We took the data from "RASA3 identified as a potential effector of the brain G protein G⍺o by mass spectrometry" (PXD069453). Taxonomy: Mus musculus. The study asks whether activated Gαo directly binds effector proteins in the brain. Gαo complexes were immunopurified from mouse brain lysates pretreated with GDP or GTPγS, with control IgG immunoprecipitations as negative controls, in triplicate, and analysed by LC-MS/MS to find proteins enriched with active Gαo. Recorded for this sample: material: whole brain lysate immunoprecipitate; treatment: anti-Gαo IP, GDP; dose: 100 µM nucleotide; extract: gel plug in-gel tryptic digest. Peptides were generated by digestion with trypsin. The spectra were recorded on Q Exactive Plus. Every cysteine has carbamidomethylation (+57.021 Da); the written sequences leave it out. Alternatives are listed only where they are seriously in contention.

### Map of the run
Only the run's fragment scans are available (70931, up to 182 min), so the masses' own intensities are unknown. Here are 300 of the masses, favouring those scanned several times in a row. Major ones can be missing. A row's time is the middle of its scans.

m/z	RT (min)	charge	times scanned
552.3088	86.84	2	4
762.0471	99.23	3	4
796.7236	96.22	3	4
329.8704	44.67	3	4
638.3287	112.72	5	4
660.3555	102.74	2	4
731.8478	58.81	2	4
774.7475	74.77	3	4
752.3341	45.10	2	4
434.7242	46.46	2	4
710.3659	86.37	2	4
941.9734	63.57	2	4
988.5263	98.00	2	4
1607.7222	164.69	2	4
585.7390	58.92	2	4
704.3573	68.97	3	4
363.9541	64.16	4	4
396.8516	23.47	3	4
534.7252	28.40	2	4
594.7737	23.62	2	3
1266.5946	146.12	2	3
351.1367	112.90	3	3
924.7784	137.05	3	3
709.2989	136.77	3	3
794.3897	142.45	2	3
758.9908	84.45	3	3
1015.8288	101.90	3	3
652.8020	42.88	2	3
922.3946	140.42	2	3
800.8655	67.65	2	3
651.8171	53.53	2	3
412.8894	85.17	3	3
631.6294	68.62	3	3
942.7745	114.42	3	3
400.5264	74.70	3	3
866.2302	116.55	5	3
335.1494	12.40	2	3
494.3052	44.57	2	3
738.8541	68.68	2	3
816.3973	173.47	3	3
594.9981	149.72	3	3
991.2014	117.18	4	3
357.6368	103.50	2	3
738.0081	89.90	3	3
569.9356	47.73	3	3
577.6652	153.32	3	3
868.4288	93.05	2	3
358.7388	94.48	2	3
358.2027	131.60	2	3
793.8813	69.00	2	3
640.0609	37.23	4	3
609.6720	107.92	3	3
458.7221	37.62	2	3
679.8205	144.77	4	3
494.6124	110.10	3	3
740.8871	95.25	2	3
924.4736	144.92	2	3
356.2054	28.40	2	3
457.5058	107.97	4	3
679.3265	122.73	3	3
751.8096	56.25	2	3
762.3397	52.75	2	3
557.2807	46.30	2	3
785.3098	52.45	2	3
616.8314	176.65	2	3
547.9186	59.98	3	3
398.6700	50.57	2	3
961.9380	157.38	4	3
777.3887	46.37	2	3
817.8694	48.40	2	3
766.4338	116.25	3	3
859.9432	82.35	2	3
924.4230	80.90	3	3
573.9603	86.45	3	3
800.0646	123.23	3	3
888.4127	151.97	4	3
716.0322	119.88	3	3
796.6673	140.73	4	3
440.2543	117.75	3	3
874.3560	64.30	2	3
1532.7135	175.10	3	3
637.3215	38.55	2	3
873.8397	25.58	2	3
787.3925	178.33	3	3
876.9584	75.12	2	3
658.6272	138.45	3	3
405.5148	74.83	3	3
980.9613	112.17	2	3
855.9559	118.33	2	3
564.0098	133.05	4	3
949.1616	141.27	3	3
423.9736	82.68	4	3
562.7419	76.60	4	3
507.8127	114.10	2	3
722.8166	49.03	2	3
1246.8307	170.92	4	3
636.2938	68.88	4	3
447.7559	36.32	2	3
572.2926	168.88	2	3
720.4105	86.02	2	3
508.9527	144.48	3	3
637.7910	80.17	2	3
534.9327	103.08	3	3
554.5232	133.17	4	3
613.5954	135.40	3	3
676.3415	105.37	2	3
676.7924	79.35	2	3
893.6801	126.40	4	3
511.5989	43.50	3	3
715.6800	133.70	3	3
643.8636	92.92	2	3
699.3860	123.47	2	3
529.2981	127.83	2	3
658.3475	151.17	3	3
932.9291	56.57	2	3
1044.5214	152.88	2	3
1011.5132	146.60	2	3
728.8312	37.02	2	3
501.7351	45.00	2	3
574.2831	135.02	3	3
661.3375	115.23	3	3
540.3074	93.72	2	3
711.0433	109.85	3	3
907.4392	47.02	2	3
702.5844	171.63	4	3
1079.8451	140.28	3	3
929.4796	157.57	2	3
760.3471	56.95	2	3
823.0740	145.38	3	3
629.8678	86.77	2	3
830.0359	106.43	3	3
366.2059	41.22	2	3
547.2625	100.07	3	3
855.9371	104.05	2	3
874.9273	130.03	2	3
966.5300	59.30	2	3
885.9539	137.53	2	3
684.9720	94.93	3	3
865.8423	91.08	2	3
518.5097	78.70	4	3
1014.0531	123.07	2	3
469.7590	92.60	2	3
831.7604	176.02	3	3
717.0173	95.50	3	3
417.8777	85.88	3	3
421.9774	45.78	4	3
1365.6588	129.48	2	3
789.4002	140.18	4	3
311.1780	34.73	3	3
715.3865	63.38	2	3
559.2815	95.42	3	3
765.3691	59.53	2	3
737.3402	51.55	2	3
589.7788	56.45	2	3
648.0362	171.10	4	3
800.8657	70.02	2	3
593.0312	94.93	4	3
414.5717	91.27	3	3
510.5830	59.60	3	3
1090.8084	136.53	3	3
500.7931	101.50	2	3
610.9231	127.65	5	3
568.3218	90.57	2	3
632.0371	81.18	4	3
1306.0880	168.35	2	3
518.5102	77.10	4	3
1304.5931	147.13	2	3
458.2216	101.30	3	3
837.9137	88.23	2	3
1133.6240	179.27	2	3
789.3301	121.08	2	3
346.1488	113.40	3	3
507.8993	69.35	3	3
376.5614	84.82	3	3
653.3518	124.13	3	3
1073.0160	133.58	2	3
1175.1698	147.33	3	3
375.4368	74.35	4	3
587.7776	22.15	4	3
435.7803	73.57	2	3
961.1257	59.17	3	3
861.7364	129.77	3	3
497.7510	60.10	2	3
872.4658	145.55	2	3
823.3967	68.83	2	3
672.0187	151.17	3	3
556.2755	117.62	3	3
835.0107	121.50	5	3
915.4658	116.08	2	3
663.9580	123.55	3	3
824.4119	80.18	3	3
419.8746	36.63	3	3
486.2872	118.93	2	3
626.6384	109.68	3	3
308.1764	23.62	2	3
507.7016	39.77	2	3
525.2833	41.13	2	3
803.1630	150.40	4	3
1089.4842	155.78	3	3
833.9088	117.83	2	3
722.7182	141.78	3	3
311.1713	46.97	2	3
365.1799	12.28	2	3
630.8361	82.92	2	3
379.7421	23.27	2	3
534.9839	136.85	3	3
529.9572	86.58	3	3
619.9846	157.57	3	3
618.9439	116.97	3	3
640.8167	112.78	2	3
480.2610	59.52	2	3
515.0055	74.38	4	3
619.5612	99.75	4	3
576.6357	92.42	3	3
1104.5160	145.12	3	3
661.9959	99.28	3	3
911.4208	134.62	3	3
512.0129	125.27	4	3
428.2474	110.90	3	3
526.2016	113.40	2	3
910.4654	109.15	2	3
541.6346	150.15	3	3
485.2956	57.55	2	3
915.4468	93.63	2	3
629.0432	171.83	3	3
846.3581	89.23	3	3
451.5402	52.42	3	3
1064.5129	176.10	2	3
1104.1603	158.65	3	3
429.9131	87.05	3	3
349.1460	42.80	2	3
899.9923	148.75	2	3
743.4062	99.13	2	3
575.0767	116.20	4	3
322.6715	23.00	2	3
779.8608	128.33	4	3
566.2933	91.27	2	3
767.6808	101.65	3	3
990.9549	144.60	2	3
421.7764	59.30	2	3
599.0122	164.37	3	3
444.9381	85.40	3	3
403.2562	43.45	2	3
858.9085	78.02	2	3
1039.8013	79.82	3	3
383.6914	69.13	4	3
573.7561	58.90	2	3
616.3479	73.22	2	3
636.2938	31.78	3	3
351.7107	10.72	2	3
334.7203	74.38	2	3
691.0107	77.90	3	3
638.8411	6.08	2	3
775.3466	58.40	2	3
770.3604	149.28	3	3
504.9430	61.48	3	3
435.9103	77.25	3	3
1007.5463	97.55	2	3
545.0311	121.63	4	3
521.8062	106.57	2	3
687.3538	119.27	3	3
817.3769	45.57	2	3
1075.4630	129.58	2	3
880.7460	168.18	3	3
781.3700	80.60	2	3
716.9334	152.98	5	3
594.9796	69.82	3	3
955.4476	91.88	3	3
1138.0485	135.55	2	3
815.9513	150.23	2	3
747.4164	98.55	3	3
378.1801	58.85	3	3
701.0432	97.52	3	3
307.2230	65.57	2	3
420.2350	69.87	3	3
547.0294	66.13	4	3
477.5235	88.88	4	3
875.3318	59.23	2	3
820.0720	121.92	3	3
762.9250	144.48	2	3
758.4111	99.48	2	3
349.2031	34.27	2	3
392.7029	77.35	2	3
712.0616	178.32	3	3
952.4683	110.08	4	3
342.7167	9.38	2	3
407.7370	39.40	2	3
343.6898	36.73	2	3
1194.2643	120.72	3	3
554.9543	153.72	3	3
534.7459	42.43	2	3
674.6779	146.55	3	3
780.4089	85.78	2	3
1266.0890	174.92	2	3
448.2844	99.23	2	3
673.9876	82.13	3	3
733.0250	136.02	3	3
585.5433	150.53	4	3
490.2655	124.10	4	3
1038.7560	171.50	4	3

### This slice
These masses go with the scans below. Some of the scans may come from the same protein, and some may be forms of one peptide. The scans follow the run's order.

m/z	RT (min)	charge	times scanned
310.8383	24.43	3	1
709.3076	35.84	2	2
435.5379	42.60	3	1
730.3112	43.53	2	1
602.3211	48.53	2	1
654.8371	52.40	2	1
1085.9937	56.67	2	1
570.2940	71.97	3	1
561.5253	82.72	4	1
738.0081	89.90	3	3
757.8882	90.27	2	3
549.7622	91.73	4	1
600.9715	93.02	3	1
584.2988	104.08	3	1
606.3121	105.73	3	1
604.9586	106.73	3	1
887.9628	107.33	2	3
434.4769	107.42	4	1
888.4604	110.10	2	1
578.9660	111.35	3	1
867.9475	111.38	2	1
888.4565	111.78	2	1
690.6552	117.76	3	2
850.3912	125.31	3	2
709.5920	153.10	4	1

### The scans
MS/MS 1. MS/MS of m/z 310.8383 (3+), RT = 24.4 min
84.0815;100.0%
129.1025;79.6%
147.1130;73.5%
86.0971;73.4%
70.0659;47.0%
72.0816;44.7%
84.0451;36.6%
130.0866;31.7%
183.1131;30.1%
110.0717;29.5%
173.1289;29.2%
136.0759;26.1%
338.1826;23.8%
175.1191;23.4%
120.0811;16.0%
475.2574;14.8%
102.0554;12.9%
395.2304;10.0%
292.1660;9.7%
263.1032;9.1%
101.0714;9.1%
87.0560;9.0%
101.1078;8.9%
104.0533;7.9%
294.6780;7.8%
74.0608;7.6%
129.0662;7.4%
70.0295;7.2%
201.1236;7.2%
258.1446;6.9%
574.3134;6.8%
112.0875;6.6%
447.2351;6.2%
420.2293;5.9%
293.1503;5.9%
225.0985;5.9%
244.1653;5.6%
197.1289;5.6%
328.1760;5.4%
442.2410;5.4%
Match: NEVLGDRK (fairly high, 85%)
Protein: Phostensin (Ppp1r18, Q8BQ30)
Assignments:
V immonium 72.0816
y1 2+ 74.0608
E-H2O immonium 84.0451
K-NH3 immonium 84.0815
L/I immonium 86.0971
a1 87.0560
K immonium 101.1078
E immonium 102.0554
R-NH3 immonium 112.0875
y1-H2O 129.1025
y1-NH3 130.0866
y1 147.1130
y5 2+ 294.6780
internal LGDR 442.2410
y4 475.2574

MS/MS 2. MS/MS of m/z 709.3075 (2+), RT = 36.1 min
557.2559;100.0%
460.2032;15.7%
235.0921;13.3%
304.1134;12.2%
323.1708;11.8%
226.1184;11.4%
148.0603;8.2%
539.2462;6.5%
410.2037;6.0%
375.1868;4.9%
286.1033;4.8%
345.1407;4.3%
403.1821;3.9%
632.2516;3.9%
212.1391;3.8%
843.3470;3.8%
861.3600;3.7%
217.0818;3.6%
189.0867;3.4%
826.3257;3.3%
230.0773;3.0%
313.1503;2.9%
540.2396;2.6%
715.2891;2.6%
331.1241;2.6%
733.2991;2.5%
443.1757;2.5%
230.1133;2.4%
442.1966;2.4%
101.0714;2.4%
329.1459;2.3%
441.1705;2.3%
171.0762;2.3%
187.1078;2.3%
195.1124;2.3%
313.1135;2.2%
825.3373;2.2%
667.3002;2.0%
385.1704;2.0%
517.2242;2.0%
Match: TSDVNDTQPPQSE (high, 99%)
Protein: Myosin-10 (Myh10, Q61879)
Assignments:
Q immonium 101.0714
y1 148.0603
b2-H2O 171.0762
b2 189.0867
internal PP 195.1124
y2-H2O 217.0818
internal QP 226.1184
internal ND 230.0773
internal TQ 230.1133
y2 235.0921
b3-H2O 286.1033
b3 304.1134
internal NDT-H2O 313.1135
internal PQS 313.1503
internal QPP 323.1708
internal DVN 329.1459
internal NDT 331.1241
y3-H2O 345.1407
a4 375.1868
b4-H2O 385.1704
b4 403.1821
internal PPQS 410.2037
y4-H2O 442.1966
y4-NH3 443.1757
y4 460.2032
b5 517.2242
y5-H2O 539.2462
y5 557.2559
b6 632.2516
y6-H2O 667.3002
b7-H2O 715.2891
b7 733.2991
b8-H2O 843.3470
b8 861.3600

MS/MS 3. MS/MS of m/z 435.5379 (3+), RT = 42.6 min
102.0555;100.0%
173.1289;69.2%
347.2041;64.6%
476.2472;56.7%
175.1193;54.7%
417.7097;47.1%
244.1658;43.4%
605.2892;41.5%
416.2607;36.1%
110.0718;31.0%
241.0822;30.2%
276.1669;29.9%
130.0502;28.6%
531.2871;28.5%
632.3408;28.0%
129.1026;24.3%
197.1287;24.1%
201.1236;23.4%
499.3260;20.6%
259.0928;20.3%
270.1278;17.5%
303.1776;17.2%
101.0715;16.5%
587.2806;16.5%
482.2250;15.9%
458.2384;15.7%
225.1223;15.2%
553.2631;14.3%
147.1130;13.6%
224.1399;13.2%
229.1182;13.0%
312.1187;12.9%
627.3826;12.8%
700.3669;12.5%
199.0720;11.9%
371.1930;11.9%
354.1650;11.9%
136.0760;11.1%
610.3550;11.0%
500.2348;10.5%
Match: QLEEAEEEATR (high, 99%)
Protein: Myosin-10 (Myh10, Q61879)
Assignments:
a1 101.0715
E immonium 102.0555
y1 175.1193
b2-H2O 224.1399
b2-NH3 225.1223
y2 276.1669
y3 347.2041
b3-NH3 354.1650
b3 371.1930
y4-H2O 458.2384
y4 476.2472
b4-H2O 482.2250
b4 500.2348
b5-H2O 553.2631
y5-H2O 587.2806
y5 605.2892

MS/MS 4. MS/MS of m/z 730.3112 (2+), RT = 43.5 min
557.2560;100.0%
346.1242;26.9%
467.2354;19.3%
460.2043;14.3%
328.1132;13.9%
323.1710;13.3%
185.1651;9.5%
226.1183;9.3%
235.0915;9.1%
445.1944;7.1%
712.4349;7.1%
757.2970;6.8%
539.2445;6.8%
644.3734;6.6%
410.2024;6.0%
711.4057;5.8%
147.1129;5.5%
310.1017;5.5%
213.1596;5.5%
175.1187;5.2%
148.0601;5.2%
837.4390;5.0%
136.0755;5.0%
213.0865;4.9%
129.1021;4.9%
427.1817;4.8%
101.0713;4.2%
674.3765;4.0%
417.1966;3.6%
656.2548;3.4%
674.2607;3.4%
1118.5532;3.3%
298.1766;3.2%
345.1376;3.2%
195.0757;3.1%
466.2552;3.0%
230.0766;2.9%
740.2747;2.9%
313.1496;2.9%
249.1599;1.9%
Relative to scan 2, this peptide measures about 42.01 Da heavier. Shared peaks include scan 2's y1, y2, y4 and y5. Shifted by that mass: that scan's b3 to 346.1242, b4 to 445.1944, b6 to 674.2607.
Match: (ac)-TSDVNDTQPPQSE (fairly high, 85%)
Protein: Myosin-10 (Myh10, Q61879)
Assignments:
Q immonium 101.0713
y1 148.0601
b2-H2O 213.0865
internal QP 226.1183
internal ND 230.0766
y2 235.0915
internal PQS 313.1496
internal QPP 323.1710
b3-H2O 328.1132
y3-H2O 345.1376
b3 346.1242
internal PPQS 410.2024
a4 417.1966
b4-H2O 427.1817
b4 445.1944
y4 460.2043
y5-H2O 539.2445
y5 557.2560
b6-H2O 656.2548
b6 674.2607
b7-H2O 757.2970

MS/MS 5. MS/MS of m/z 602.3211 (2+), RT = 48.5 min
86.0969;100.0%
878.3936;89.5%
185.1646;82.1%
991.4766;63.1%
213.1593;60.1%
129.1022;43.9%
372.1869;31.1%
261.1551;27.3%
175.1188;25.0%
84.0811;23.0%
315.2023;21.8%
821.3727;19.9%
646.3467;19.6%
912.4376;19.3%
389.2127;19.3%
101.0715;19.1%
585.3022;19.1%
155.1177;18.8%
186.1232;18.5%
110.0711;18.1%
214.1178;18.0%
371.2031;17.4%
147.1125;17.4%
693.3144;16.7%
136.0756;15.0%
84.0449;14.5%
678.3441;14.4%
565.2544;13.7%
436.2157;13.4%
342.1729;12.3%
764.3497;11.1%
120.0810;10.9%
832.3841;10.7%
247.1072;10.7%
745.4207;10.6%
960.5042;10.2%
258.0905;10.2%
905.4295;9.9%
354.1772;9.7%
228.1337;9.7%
Match: LVIGGAQESSSR (high, 99%)
Protein: Phostensin (Ppp1r18, Q8BQ30)
Assignments:
E-H2O immonium 84.0449
L/I immonium 86.0969
Q immonium 101.0715
y1 175.1188
a2 185.1646
b2 213.1593
internal IGG 228.1337
y4 436.2157
y5 565.2544
y6 693.3144
y7 764.3497
y8 821.3727
y9 878.3936
y10 991.4766

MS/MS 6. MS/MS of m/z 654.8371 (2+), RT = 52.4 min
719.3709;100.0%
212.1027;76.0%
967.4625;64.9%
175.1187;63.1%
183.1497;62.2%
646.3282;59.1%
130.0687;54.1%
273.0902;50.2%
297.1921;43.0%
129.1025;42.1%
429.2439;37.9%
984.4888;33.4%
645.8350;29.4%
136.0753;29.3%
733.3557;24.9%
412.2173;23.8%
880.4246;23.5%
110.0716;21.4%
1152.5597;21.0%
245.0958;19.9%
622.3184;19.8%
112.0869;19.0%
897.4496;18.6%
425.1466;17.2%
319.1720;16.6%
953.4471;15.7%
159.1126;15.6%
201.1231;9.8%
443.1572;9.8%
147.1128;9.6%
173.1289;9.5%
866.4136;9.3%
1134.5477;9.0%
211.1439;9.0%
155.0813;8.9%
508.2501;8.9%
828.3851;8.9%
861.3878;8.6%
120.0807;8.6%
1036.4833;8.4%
Match: GGPISFSSSR(me)SGR (low, 50%)
Protein: Myosin-10 (Myh10, Q61879), if the peptide is right
Assignments:
R-NH3 immonium 112.0869
F immonium 120.0807
internal GP 155.0813
internal IS-CO 173.1289
y1 175.1187
internal PI-CO 183.1497
internal IS 201.1231
internal PI 211.1439
b3 212.1027
y3 319.1720
b5 412.2173
precursor-H2O 2+ 645.8350
b7 646.3282
b8 733.3557
y8-NH3 880.4246
y8 897.4496
y9-NH3 967.4625
y9 984.4888
b12 1134.5477

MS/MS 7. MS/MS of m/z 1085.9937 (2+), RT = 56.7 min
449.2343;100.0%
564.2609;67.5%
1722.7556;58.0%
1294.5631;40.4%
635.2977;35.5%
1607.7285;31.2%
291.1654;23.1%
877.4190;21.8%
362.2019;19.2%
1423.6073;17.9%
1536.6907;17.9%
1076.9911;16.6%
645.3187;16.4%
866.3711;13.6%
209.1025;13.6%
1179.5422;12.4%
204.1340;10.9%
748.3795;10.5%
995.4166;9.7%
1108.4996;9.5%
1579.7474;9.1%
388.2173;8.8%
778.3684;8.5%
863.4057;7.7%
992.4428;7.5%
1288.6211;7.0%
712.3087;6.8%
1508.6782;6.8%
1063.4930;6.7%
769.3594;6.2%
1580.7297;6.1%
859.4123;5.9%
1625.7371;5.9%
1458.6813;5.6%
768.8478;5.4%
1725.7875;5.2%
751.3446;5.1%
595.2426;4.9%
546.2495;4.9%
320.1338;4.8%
Match: HAEQERDELADEIAN(deam)SASGK (high, 99%)
Protein: Myosin-10 (Myh10, Q61879)
Assignments:
y2 204.1340
b2 209.1025
y3 291.1654
b3-H2O 320.1338
y4 362.2019
y5 449.2343
y6-H2O 546.2495
y6 564.2609
b5 595.2426
y7 635.2977
b12 2+ 712.3087
y8 748.3795
b6 751.3446
b13 2+ 768.8478
y9-H2O 859.4123
b7 866.3711
y9 877.4190
y10 992.4428
b8 995.4166
y11 1063.4930
precursor-H2O 2+ 1076.9911
b9 1108.4996
b10 1179.5422
b11 1294.5631
b12 1423.6073
b13 1536.6907
b14 1607.7285
b15 1722.7556

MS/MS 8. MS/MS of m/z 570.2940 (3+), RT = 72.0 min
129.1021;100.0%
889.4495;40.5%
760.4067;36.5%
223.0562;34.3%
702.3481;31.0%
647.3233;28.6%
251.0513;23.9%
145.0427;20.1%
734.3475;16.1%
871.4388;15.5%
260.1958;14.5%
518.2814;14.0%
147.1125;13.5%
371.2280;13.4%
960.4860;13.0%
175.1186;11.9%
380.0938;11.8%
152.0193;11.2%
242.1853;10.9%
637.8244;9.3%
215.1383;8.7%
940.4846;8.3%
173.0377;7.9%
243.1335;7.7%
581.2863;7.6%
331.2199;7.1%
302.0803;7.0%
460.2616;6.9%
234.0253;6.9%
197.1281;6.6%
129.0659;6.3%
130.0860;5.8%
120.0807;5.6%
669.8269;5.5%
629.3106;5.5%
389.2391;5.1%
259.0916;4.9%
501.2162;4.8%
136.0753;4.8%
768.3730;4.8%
Match: LKEIFM(ox)QVEDERR (fairly high, 90%)
Protein: Myosin-10 (Myh10, Q61879)
Assignments:
F immonium 120.0807
y1 175.1186
b2 242.1853
y2 331.2199
b3 371.2280
y3 460.2616
y10-CH4SO 2+ 637.8244
y10 2+ 669.8269
y11-CH4SO 2+ 702.3481
y11 2+ 734.3475
b6-H2O 760.4067
b7-NH3 889.4495

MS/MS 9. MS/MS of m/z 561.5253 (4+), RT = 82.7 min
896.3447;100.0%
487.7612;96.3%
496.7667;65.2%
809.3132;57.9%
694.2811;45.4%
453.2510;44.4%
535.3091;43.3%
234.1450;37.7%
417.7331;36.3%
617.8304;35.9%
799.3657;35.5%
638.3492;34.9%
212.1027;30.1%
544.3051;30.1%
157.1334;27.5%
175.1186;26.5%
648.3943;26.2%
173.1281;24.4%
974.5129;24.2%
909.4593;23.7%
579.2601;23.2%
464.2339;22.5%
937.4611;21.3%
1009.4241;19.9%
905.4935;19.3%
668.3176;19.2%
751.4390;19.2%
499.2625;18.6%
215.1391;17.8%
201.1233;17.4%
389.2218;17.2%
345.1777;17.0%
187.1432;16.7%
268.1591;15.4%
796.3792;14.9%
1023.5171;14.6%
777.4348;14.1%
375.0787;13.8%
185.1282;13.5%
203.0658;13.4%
Match: RQLHIEGASLELSDDDTESK (high, 99%)
Protein: Myosin-10 (Myh10, Q61879)
Assignments:
internal SL-CO 173.1281
internal SL 201.1233
internal SD 203.0658
y2 234.1450
b4 2+ 268.1591
y3-H2O 345.1777
b6 2+ 389.2218
b7 2+ 417.7331
b8 2+ 453.2510
y4 464.2339
b9-H2O 2+ 487.7612
b9 2+ 496.7667
b4 535.3091
b10-H2O 2+ 544.3051
y5 579.2601
b11 2+ 617.8304
b5 648.3943
y6 694.2811
b6 777.4348
y7 809.3132
y8 896.3447
b8 905.4935
b9-H2O 974.5129
y9 1009.4241

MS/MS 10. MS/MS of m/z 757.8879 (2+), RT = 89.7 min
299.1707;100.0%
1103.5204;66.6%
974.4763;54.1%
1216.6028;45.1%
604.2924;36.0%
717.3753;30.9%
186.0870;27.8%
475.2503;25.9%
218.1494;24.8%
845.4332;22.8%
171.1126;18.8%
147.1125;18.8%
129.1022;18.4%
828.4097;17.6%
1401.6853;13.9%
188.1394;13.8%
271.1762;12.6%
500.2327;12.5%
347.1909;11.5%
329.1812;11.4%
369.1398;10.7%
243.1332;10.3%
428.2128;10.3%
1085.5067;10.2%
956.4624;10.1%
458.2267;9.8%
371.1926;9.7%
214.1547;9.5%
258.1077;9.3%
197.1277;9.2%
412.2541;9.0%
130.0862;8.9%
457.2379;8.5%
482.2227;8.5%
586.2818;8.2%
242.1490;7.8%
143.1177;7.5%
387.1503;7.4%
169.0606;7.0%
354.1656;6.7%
Match: IGQLEEQLEQEAK (high, 99%)
Protein: Myosin-10 (Myh10, Q61879)
Assignments:
y1-H2O 129.1022
y1-NH3 130.0862
a2 143.1177
y1 147.1125
b2 171.1126
internal GQ 186.0870
internal QL-CO 214.1547
y2 218.1494
internal QL 242.1490
internal LE 243.1332
internal EQ 258.1077
a3 271.1762
b3 299.1707
y3-H2O 329.1812
y3 347.1909
internal EEQ-H2O 369.1398
internal QLE 371.1926
internal EEQ 387.1503
b4 412.2541
internal GQLE 428.2128
y4-H2O 457.2379
y4-NH3 458.2267
y4 475.2503
internal QLEE 500.2327
y5-H2O 586.2818
y5 604.2924
y6 717.3753
y7-NH3 828.4097
y7 845.4332
y8-H2O 956.4624
y8 974.4763
y9-H2O 1085.5067
y9 1103.5204
y10 1216.6028
y12 1401.6853

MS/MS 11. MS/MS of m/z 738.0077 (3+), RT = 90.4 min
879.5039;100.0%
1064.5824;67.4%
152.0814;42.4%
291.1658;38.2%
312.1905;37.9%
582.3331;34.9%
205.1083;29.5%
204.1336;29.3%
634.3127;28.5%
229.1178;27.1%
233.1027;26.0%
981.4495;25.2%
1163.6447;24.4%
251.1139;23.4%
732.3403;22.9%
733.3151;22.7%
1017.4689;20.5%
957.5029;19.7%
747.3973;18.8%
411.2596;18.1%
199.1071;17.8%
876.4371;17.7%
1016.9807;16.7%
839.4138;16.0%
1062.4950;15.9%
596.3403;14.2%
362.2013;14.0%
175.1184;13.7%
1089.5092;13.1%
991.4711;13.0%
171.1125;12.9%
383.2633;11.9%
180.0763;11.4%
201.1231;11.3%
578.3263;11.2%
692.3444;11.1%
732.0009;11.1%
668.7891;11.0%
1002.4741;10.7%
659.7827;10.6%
Against scan 7, this peptide measures about 41.03 Da heavier. The peaks in common include scan 7's y2, y3 and y4.
Match: (ac)-HAEQERDELADEIANSASGK (fairly high, 85%)
Protein: Myosin-10 (Myh10, Q61879)
Assignments:
a1 152.0814
b1 180.0763
y2 204.1336
b2-H2O 233.1027
b2 251.1139
y3 291.1658
y4 362.2013
y7 634.3127
b11-H2O 2+ 659.7827
b11 2+ 668.7891
precursor-H2O 3+ 732.0009
precursor-NH3 3+ 732.3403
b12 2+ 733.3151
y8 747.3973
y9 876.4371
y18 2+ 981.4495
y10 991.4711
y19 2+ 1016.9807
y11 1062.4950

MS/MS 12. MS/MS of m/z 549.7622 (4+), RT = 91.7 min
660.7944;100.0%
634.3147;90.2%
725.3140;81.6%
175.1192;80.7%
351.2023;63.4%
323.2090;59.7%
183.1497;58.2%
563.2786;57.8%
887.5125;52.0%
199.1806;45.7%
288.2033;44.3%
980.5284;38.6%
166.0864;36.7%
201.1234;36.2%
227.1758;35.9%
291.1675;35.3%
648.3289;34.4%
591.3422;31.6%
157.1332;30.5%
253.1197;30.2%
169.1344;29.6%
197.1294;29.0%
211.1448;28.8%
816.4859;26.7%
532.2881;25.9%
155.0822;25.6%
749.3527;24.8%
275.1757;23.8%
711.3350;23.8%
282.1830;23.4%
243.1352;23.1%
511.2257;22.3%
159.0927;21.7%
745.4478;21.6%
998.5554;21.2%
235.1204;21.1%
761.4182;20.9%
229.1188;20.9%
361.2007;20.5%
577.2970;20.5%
Match: (+26)-HAEQERDELADEIANSASGK (very low, 35%)
Protein: Myosin-10 (Myh10, Q61879), if the peptide is right
Assignments:
b2 235.1204
y3 291.1675
b8 2+ 511.2257
y6 563.2786
y7 634.3147
b11 2+ 660.7944
b12 2+ 725.3140

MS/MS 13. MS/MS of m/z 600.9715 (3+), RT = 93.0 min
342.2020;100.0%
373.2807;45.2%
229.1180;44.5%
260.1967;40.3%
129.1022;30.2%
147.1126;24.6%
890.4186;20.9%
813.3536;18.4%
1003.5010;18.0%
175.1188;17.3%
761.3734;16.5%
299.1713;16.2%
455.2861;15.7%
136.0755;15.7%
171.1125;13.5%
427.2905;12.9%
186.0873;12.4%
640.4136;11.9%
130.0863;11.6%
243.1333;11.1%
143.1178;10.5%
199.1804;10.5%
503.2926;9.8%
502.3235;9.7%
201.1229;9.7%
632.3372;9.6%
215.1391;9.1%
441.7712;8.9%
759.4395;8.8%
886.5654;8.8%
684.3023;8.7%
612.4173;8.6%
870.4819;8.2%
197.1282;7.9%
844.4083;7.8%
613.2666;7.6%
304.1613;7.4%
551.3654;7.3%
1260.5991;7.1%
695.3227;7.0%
Relative to scan 10, this peptide measures about 286.13 Da heavier. The peaks in common include that scan's b2 and b3. Moved by the same mass: scan 10's y4 to 761.3734 (y6 here), y5 to 890.4186 (y7 here), y6 to 1003.5010 (y8 here), y8 to 1260.5991 (y10 here).
Match: IGQLEEQLEQ(deam)EAKER (high, 99%)
Protein: Myosin-10 (Myh10, Q61879)
Assignments:
a2 143.1178
b2 171.1125
y1 175.1188
b3 299.1713
y2 304.1613
y4 503.2926
y5 632.3372
y11 2+ 695.3227
y6 761.3734
y14 2+ 844.4083
y7 890.4186
y8 1003.5010
y10 1260.5991

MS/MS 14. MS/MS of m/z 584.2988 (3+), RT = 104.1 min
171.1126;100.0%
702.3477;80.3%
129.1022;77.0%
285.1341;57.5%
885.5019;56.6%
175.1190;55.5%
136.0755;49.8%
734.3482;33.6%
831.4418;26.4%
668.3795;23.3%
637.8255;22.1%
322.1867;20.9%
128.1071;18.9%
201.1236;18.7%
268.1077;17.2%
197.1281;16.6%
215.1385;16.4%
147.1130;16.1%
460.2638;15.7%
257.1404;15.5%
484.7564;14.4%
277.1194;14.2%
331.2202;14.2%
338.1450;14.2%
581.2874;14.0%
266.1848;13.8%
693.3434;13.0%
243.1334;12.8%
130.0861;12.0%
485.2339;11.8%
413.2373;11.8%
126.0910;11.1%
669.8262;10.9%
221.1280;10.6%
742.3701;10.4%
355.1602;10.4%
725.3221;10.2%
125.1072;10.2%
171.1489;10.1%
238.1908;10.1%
Match: (ac)-LKEIFM(ox)QVEDERR (low, 40%)
Protein: Myosin-10 (Myh10, Q61879), if the peptide is right
Assignments:
a1 128.1071
y1 175.1190
b2-H2O 266.1848
y2 331.2202
b3 413.2373
y3 460.2638
y10-CH4SO 2+ 637.8255
y10 2+ 669.8262
y11-CH4SO 2+ 702.3477
y11 2+ 734.3482

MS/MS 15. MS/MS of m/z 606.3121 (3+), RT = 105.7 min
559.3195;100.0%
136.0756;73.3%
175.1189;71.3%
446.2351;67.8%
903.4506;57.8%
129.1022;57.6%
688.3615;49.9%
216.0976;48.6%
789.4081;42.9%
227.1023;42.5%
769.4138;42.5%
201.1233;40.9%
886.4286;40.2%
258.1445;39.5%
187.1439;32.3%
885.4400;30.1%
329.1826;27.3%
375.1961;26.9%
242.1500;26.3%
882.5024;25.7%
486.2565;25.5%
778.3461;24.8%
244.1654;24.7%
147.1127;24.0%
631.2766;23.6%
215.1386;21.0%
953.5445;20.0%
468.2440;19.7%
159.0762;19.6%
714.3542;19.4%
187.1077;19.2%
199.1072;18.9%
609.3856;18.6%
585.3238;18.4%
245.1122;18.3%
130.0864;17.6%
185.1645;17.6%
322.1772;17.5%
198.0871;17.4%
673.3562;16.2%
Match: (ac)-TTLQVDTLNTELAAER (medium, 80%)
Protein: Myosin-10 (Myh10, Q61879), if the peptide is right
Assignments:
y1 175.1189
internal TL-CO 187.1439
internal NT-H2O 198.0871
internal TL 215.1386
internal NT 216.0976
b2-H2O 227.1023
internal LQ 242.1500
b2 245.1122
internal TLN 329.1826
y3 375.1961
y4 446.2351
b4-H2O 468.2440
b4 486.2565
y5 559.3195
b5 585.3238
y6 688.3615
y7 789.4081
y8-H2O 885.4400
y8-NH3 886.4286
y8 903.4506

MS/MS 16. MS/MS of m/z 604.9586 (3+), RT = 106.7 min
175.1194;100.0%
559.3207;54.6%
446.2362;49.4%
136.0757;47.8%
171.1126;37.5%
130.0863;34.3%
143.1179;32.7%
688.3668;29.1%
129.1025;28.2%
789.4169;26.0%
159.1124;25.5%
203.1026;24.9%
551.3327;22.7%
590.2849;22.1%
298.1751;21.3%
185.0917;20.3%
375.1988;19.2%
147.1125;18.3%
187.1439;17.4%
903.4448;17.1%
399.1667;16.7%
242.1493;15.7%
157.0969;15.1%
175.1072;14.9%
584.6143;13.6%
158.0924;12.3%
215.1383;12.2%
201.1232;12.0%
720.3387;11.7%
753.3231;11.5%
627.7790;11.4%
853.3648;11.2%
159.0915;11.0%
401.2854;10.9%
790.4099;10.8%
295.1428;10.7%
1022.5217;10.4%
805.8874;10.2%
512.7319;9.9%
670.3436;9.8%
Match: TTLQVDTLNTELAAER, carrying a calcium ion in place of two protons (+37.947 Da) at an undetermined site (fairly high, 90%)
Protein: Myosin-10 (Myh10, Q61879)
Assignments:
y1-NH3 158.0924
a2 175.1072
y1 175.1194
b2-H2O 185.0917
internal TL-CO 187.1439
b2 203.1026
internal TL 215.1383
internal LQ 242.1493
b3-H2O 298.1751
y3 375.1988
y4 446.2362
y5 559.3207
y6 688.3668
y7 789.4169
y14 2+ 805.8874
y8 903.4448

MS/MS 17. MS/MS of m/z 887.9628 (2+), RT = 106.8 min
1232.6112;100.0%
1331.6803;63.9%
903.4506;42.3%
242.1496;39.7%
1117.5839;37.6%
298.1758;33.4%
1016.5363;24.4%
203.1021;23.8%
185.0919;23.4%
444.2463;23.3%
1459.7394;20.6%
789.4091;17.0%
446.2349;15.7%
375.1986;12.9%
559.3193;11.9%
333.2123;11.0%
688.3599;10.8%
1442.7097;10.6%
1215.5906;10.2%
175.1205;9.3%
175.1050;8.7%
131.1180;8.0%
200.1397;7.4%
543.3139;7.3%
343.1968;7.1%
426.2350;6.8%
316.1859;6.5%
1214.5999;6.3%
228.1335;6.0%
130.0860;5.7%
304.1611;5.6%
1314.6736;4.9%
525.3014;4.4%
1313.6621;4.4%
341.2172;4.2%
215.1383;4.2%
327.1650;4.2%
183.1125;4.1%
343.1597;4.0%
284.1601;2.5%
Relative to scan 16, this peptide measures about 37.94 Da lighter. The peaks in common include scan 16's b2, y1, y3, y4, y5, y6, y7 and y8.
Match: TTLQVDTLNTELAAER (high, 99%)
Protein: Myosin-10 (Myh10, Q61879)
Assignments:
a2 175.1050
y1 175.1205
b2-H2O 185.0919
internal QV-CO 200.1397
b2 203.1021
internal TL 215.1383
internal QV 228.1335
internal LQ 242.1496
b3-H2O 298.1758
y2 304.1611
b3 316.1859
internal LQV 341.2172
internal QVD 343.1597
internal TLQ 343.1968
y3 375.1986
b4-H2O 426.2350
b4 444.2463
y4 446.2349
b5-H2O 525.3014
b5 543.3139
y5 559.3193
y6 688.3599
y7 789.4091
y8 903.4506
y9 1016.5363
y10 1117.5839
y11-H2O 1214.5999
y11-NH3 1215.5906
y11 1232.6112
y12-H2O 1313.6621
y12-H2O isotope 1314.6736
y12 1331.6803
y13-NH3 1442.7097
y13 1459.7394

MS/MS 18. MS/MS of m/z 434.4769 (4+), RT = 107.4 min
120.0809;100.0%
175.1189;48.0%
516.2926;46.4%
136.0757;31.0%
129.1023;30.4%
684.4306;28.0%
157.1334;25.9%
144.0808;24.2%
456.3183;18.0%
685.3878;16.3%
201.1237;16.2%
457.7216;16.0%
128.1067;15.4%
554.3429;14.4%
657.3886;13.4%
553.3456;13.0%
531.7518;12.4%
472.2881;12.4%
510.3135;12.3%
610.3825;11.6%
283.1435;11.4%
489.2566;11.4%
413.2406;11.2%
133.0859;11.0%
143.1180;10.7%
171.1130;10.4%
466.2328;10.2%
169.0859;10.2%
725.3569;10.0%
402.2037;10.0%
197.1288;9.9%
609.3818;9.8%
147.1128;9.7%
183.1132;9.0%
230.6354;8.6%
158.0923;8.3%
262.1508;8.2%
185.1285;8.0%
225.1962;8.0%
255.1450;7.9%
Match: (ac)-LKEIFMQVEDERR (fairly high, 90%)
Protein: Myosin-10 (Myh10, Q61879)
Assignments:
F immonium 120.0809
a1 128.1067
y1-NH3 158.0923
y1 175.1189
y3 2+ 230.6354
y6 2+ 402.2037
b3 413.2406
y7-NH3 2+ 457.7216
y7 2+ 466.2328
y8 2+ 531.7518

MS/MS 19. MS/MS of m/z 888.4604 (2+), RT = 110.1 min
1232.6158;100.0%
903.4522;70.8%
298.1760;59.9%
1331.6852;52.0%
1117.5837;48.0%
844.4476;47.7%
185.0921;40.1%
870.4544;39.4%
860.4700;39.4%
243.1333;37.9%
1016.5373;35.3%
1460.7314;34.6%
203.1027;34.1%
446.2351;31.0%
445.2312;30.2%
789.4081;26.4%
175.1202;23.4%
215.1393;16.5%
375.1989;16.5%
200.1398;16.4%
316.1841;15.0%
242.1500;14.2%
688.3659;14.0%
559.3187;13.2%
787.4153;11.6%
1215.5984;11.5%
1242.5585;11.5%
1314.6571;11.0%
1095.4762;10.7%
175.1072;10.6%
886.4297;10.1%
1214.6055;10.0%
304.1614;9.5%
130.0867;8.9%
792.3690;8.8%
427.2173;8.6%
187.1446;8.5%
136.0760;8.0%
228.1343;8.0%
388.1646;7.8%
Against scan 17, the neutral mass is about 1.00 Da heavier. Recurring here: scan 17's y5, y6, y7, y8, y9, y10, y11 and y12. Moved by the same mass: that scan's b4 to 445.2312, y13 to 1460.7314.
Match: TTLQ(deam)VDTLNTELAAER (fairly high, 90%)
Protein: Myosin-10 (Myh10, Q61879)
Assignments:
a2 175.1072
y1 175.1202
b2-H2O 185.0921
internal TL-CO 187.1446
internal LN-CO 200.1398
b2 203.1027
internal TL 215.1393
internal LN 228.1343
internal LQ(deam) 243.1333
b3-H2O 298.1760
y2 304.1614
b3 316.1841
y3 375.1989
b4-H2O 427.2173
b4 445.2312
y4 446.2351
y5 559.3187
y6 688.3659
y14 2+ 787.4153
y7 789.4081
y8-NH3 886.4297
y8 903.4522
y9 1016.5373
y10 1117.5837
y11-H2O 1214.6055
y11-NH3 1215.5984
y11 1232.6158
y12-NH3 1314.6571
y12 1331.6852
y13 1460.7314

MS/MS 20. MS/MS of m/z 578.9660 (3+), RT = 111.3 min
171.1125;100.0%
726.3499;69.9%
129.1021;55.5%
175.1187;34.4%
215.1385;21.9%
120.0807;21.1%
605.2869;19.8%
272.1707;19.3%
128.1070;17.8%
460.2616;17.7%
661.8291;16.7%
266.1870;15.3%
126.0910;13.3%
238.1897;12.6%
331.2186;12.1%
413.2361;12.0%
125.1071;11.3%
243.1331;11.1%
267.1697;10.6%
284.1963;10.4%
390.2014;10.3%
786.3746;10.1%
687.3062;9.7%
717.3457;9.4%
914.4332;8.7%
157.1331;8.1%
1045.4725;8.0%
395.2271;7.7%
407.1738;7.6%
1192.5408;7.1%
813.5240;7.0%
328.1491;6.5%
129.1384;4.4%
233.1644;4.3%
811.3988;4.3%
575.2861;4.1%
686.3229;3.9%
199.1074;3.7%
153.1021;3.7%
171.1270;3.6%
Compared with scan 8, the neutral mass is about 26.02 Da heavier. Shared peaks include scan 8's y1, y2 and y3.
Match: (ac)-LKEIFMQVEDERR (medium, 75%) / LK(ac)EIFMQVEDERR (very low, 15%)
The doubt is over which residue is modified.
Protein: Myosin-10 (Myh10, Q61879)
Assignments under the best match:
F immonium 120.0807
a1 128.1070
y1 175.1187
internal EI-CO 215.1385
internal EI 243.1331
b2-H2O 266.1870
b2-NH3 267.1697
b2 284.1963
y2 331.2186
internal EIF 390.2014
b3-H2O 395.2271
internal FMQ 407.1738
b3 413.2361
y3 460.2616
y4 575.2861
y9 2+ 605.2869
y10 2+ 661.8291
y5-H2O 686.3229
y5-NH3 687.3062
y11-H2O 2+ 717.3457
y11 2+ 726.3499
y6-NH3 786.3746
y7-NH3 914.4332
y8-NH3 1045.4725
y9-NH3 1192.5408

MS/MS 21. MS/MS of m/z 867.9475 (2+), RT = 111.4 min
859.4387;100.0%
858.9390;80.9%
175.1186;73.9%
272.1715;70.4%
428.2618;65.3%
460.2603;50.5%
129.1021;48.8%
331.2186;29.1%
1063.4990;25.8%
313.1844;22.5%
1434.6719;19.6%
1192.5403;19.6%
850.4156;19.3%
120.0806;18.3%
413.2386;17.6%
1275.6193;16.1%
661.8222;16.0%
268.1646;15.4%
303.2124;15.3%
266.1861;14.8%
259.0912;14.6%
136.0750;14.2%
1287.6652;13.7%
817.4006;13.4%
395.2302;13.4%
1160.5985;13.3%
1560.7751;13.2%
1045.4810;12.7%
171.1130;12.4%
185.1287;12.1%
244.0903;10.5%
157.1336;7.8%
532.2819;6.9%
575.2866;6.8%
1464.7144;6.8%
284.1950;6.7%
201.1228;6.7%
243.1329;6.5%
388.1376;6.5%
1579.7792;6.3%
Against scan 8, this peptide measures about 26.02 Da heavier. The peaks in common include that scan's y1, y2 and y3.
Match: (ac)-LKEIFMQVEDERR (fairly high, 85%)
Protein: Myosin-10 (Myh10, Q61879)
Assignments:
F immonium 120.0806
y1 175.1186
internal EI 243.1329
b2-H2O 266.1861
b2 284.1950
y2 331.2186
b3-H2O 395.2302
b3 413.2386
y3 460.2603
y4 575.2866
y10 2+ 661.8222
precursor-H2O 2+ 858.9390
precursor-NH3 2+ 859.4387
y8-NH3 1045.4810
b9 1160.5985
y9-NH3 1192.5403
b10 1275.6193
y11-NH3 1434.6719
b12 1560.7751
y12 1579.7792

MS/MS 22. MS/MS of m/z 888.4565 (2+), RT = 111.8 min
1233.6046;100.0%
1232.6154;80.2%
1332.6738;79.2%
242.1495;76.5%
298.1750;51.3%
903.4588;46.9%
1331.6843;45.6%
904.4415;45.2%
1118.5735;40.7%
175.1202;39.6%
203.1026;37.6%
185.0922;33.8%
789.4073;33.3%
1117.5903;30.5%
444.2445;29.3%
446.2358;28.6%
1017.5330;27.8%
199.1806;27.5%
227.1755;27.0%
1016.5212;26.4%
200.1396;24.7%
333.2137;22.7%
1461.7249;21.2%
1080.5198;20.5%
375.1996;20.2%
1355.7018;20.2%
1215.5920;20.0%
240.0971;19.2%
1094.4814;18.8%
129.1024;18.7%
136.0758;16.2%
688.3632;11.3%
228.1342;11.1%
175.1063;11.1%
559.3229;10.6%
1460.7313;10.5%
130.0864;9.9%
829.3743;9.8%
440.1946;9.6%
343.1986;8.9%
Same precursor as scan 19, but 2 min later. A modification may sit on another residue here, which would move the fragments between the two sites. The peaks in common include that scan's b2, y1, y3, y4, y5, y6, y7 and y13.
Match: TTLQVDTLN(deam)TELAAER (fairly high, 95%)
Protein: Myosin-10 (Myh10, Q61879)
Assignments:
a2 175.1063
y1 175.1202
b2-H2O 185.0922
internal QV-CO 200.1396
b2 203.1026
internal QV 228.1342
internal LQ 242.1495
b3-H2O 298.1750
internal TLQ 343.1986
y3 375.1996
b4 444.2445
y4 446.2358
y5 559.3229
y6 688.3632
y7 789.4073
y8 904.4415
y9 1017.5330
y10 1118.5735
y11-H2O 1215.5920
y11 1233.6046
y12 1332.6738
y13 1460.7313

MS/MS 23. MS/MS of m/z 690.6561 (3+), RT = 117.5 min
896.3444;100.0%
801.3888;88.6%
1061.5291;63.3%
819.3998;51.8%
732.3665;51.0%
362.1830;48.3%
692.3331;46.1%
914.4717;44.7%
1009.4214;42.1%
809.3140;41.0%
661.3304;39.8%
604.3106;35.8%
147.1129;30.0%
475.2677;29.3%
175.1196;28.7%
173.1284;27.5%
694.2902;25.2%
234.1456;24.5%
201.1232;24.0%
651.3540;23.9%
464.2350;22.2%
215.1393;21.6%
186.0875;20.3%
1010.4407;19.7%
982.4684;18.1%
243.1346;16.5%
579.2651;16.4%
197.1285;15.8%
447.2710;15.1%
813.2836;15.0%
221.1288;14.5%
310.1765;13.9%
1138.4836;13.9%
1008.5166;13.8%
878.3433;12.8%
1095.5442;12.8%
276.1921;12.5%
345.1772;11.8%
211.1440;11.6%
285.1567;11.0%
Against scan 9, the neutral mass is about 173.13 Da lighter. The peaks in common include scan 9's y2, y4, y5, y6, y7, y8 and y9. Shifted by that mass: scan 9's b4 to 362.1830 (b3 here), b5 to 475.2677 (b4 here), b6 to 604.3106 (b5 here), b8 to 732.3665 (b7 here).
Match: (pyro)-QLHIEGASLELSDDDTESK (high, 99%)
Protein: Myosin-10 (Myh10, Q61879)
Assignments:
y1 147.1129
internal SL-CO 173.1284
a2 197.1285
internal SL 201.1232
internal IE-CO 215.1393
y2 234.1456
internal IE 243.1346
y3-H2O 345.1772
b3 362.1830
a4 447.2710
y4 464.2350
b4 475.2677
y5 579.2651
b5 604.3106
b6 661.3304
y6 694.2902
b7 732.3665
b8-H2O 801.3888
y7 809.3140
b8 819.3998
y8-H2O 878.3433
y8 896.3444
b9-H2O 914.4717
y9 1009.4214
b10 1061.5291
y10 1138.4836

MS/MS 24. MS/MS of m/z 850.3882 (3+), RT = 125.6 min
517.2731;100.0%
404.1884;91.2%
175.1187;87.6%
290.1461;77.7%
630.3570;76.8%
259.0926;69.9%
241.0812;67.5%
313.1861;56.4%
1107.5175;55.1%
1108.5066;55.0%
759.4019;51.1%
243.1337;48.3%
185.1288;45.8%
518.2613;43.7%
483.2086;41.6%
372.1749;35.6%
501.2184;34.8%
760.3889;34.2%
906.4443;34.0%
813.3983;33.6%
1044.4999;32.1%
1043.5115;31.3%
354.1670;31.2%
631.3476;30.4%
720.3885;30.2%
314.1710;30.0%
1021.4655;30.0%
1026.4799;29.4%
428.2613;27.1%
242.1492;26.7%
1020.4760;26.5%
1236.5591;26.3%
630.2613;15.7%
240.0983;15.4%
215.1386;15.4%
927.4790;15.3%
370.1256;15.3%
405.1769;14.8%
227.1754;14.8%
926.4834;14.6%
Match: IAQLEEELEEEQ(deam)SNM(ox)ELLNDR (low, 50%) / IAQLEEELEEEQSN(deam)M(ox)ELLNDR (low, 45%)
The doubt is over which residue is modified.
Protein: Myosin-10 (Myh10, Q61879)
Assignments under the best match:
y1 175.1187
b2 185.1288
internal LE-CO 215.1386
internal LL 227.1754
internal EE-H2O 241.0812
internal QL 242.1492
internal LE 243.1337
internal EE 259.0926
y2 290.1461
b3 313.1861
internal LEE-H2O 354.1670
internal LEE 372.1749
y3 404.1884
internal LEEE 501.2184
y4 517.2731
y5 630.3570
y6 759.4019
b7 813.3983
y7 906.4443
b8 926.4834
b8 isotope 927.4790
y8 1020.4760
y9-CH4SO 1043.5115
y9 1107.5175
y10 1236.5591

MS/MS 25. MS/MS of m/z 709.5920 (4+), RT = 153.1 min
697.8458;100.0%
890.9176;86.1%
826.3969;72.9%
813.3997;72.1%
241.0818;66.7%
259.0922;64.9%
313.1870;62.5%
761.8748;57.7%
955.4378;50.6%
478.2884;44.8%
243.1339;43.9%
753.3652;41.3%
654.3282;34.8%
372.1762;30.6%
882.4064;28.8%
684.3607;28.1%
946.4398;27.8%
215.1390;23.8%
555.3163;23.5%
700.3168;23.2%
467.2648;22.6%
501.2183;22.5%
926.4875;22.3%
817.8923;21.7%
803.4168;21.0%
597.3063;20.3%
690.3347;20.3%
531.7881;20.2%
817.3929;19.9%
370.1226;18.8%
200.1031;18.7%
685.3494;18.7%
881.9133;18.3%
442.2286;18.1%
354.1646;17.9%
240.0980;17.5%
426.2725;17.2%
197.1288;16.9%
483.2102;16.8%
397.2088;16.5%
Match: IAQLEEELEEEQSNMELLNDRFR (high, 99%)
Protein: Myosin-10 (Myh10, Q61879)
Assignments:
internal AQ 200.1031
internal LE-CO 215.1390
internal EE-H2O 241.0818
internal LE 243.1339
internal EE 259.0922
b3 313.1870
internal LEE-H2O 354.1646
internal LEE 372.1762
b4 426.2725
internal AQLE 442.2286
y7 2+ 467.2648
y3 478.2884
internal LEEE 501.2183
y8 2+ 531.7881
b5 555.3163
y9 2+ 597.3063
y10 2+ 654.3282
b6 684.3607
y5-NH3 690.3347
y11 2+ 697.8458
y12-NH3 2+ 753.3652
y12 2+ 761.8748
y6-NH3 803.4168
b7 813.3997
y13-H2O 2+ 817.3929
y13-H2O 2+ isotope 817.8923
y13 2+ 826.3969
y14-H2O 2+ 881.9133
y14-NH3 2+ 882.4064
y14 2+ 890.9176
b8 926.4875
y15-H2O 2+ 946.4398
y15 2+ 955.4378

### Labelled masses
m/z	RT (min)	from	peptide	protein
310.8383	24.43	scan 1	NEVLGDRK	Ppp1r18
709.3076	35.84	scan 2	TSDVNDTQPPQSE	Myh10
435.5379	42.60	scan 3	QLEEAEEEATR	Myh10
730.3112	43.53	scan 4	(ac)-TSDVNDTQPPQSE	Myh10
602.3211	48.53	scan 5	LVIGGAQESSSR	Ppp1r18
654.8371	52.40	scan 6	GGPISFSSSR(me)SGR (only a guess)	Myh10, if the peptide is right
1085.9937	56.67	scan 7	HAEQERDELADEIAN(deam)SASGK	Myh10
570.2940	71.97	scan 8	LKEIFM(ox)QVEDERR	Myh10
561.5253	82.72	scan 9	RQLHIEGASLELSDDDTESK	Myh10
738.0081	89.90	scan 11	(ac)-HAEQERDELADEIANSASGK	Myh10
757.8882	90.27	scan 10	IGQLEEQLEQEAK	Myh10
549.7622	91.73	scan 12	(+26)-HAEQERDELADEIANSASGK (only a guess)	Myh10, if the peptide is right
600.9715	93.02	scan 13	IGQLEEQLEQ(deam)EAKER	Myh10
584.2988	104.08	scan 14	(ac)-LKEIFM(ox)QVEDERR (only a guess)	Myh10, if the peptide is right
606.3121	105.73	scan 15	(ac)-TTLQVDTLNTELAAER (uncertain)	Myh10, if the peptide is right
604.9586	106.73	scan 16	TTLQVDTLNTELAAER with a calcium ion in place of two protons (+37.947 Da); the site is not settled	Myh10
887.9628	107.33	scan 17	TTLQVDTLNTELAAER	Myh10
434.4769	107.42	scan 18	(ac)-LKEIFMQVEDERR	Myh10
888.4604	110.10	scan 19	TTLQ(deam)VDTLNTELAAER	Myh10
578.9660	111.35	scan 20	(ac)-LKEIFMQVEDERR (site uncertain)	Myh10
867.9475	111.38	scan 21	(ac)-LKEIFMQVEDERR	Myh10
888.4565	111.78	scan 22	TTLQVDTLN(deam)TELAAER	Myh10
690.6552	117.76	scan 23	(pyro)-QLHIEGASLELSDDDTESK	Myh10
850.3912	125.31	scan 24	IAQLEEELEEEQ(deam)SNM(ox)ELLNDR (site uncertain)	Myh10
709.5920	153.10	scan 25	IAQLEEELEEEQSNMELLNDRFR	Myh10

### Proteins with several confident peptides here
- Scans 1 and 5: 2 peptides of Phostensin (Ppp1r18, Q8BQ30). These scans cover residues 107-114 and 155-166 of its 594 residues.
- Scans 2, 3, 4, 7, 8, 9, 10, 11, 13, 16, 17, 18, 19, 20, 21, 22, 23, 24 and 25: 11 peptides of Myosin-10 (Myh10, Q61879). These scans cover residues 1705-1724, 1738-1760, 1762-1777, 1823-1837, 1851-1863, 1885-1895 and 1944-1976 of its 1976 residues. Scans 6, 12, 14 and 15 may belong here too.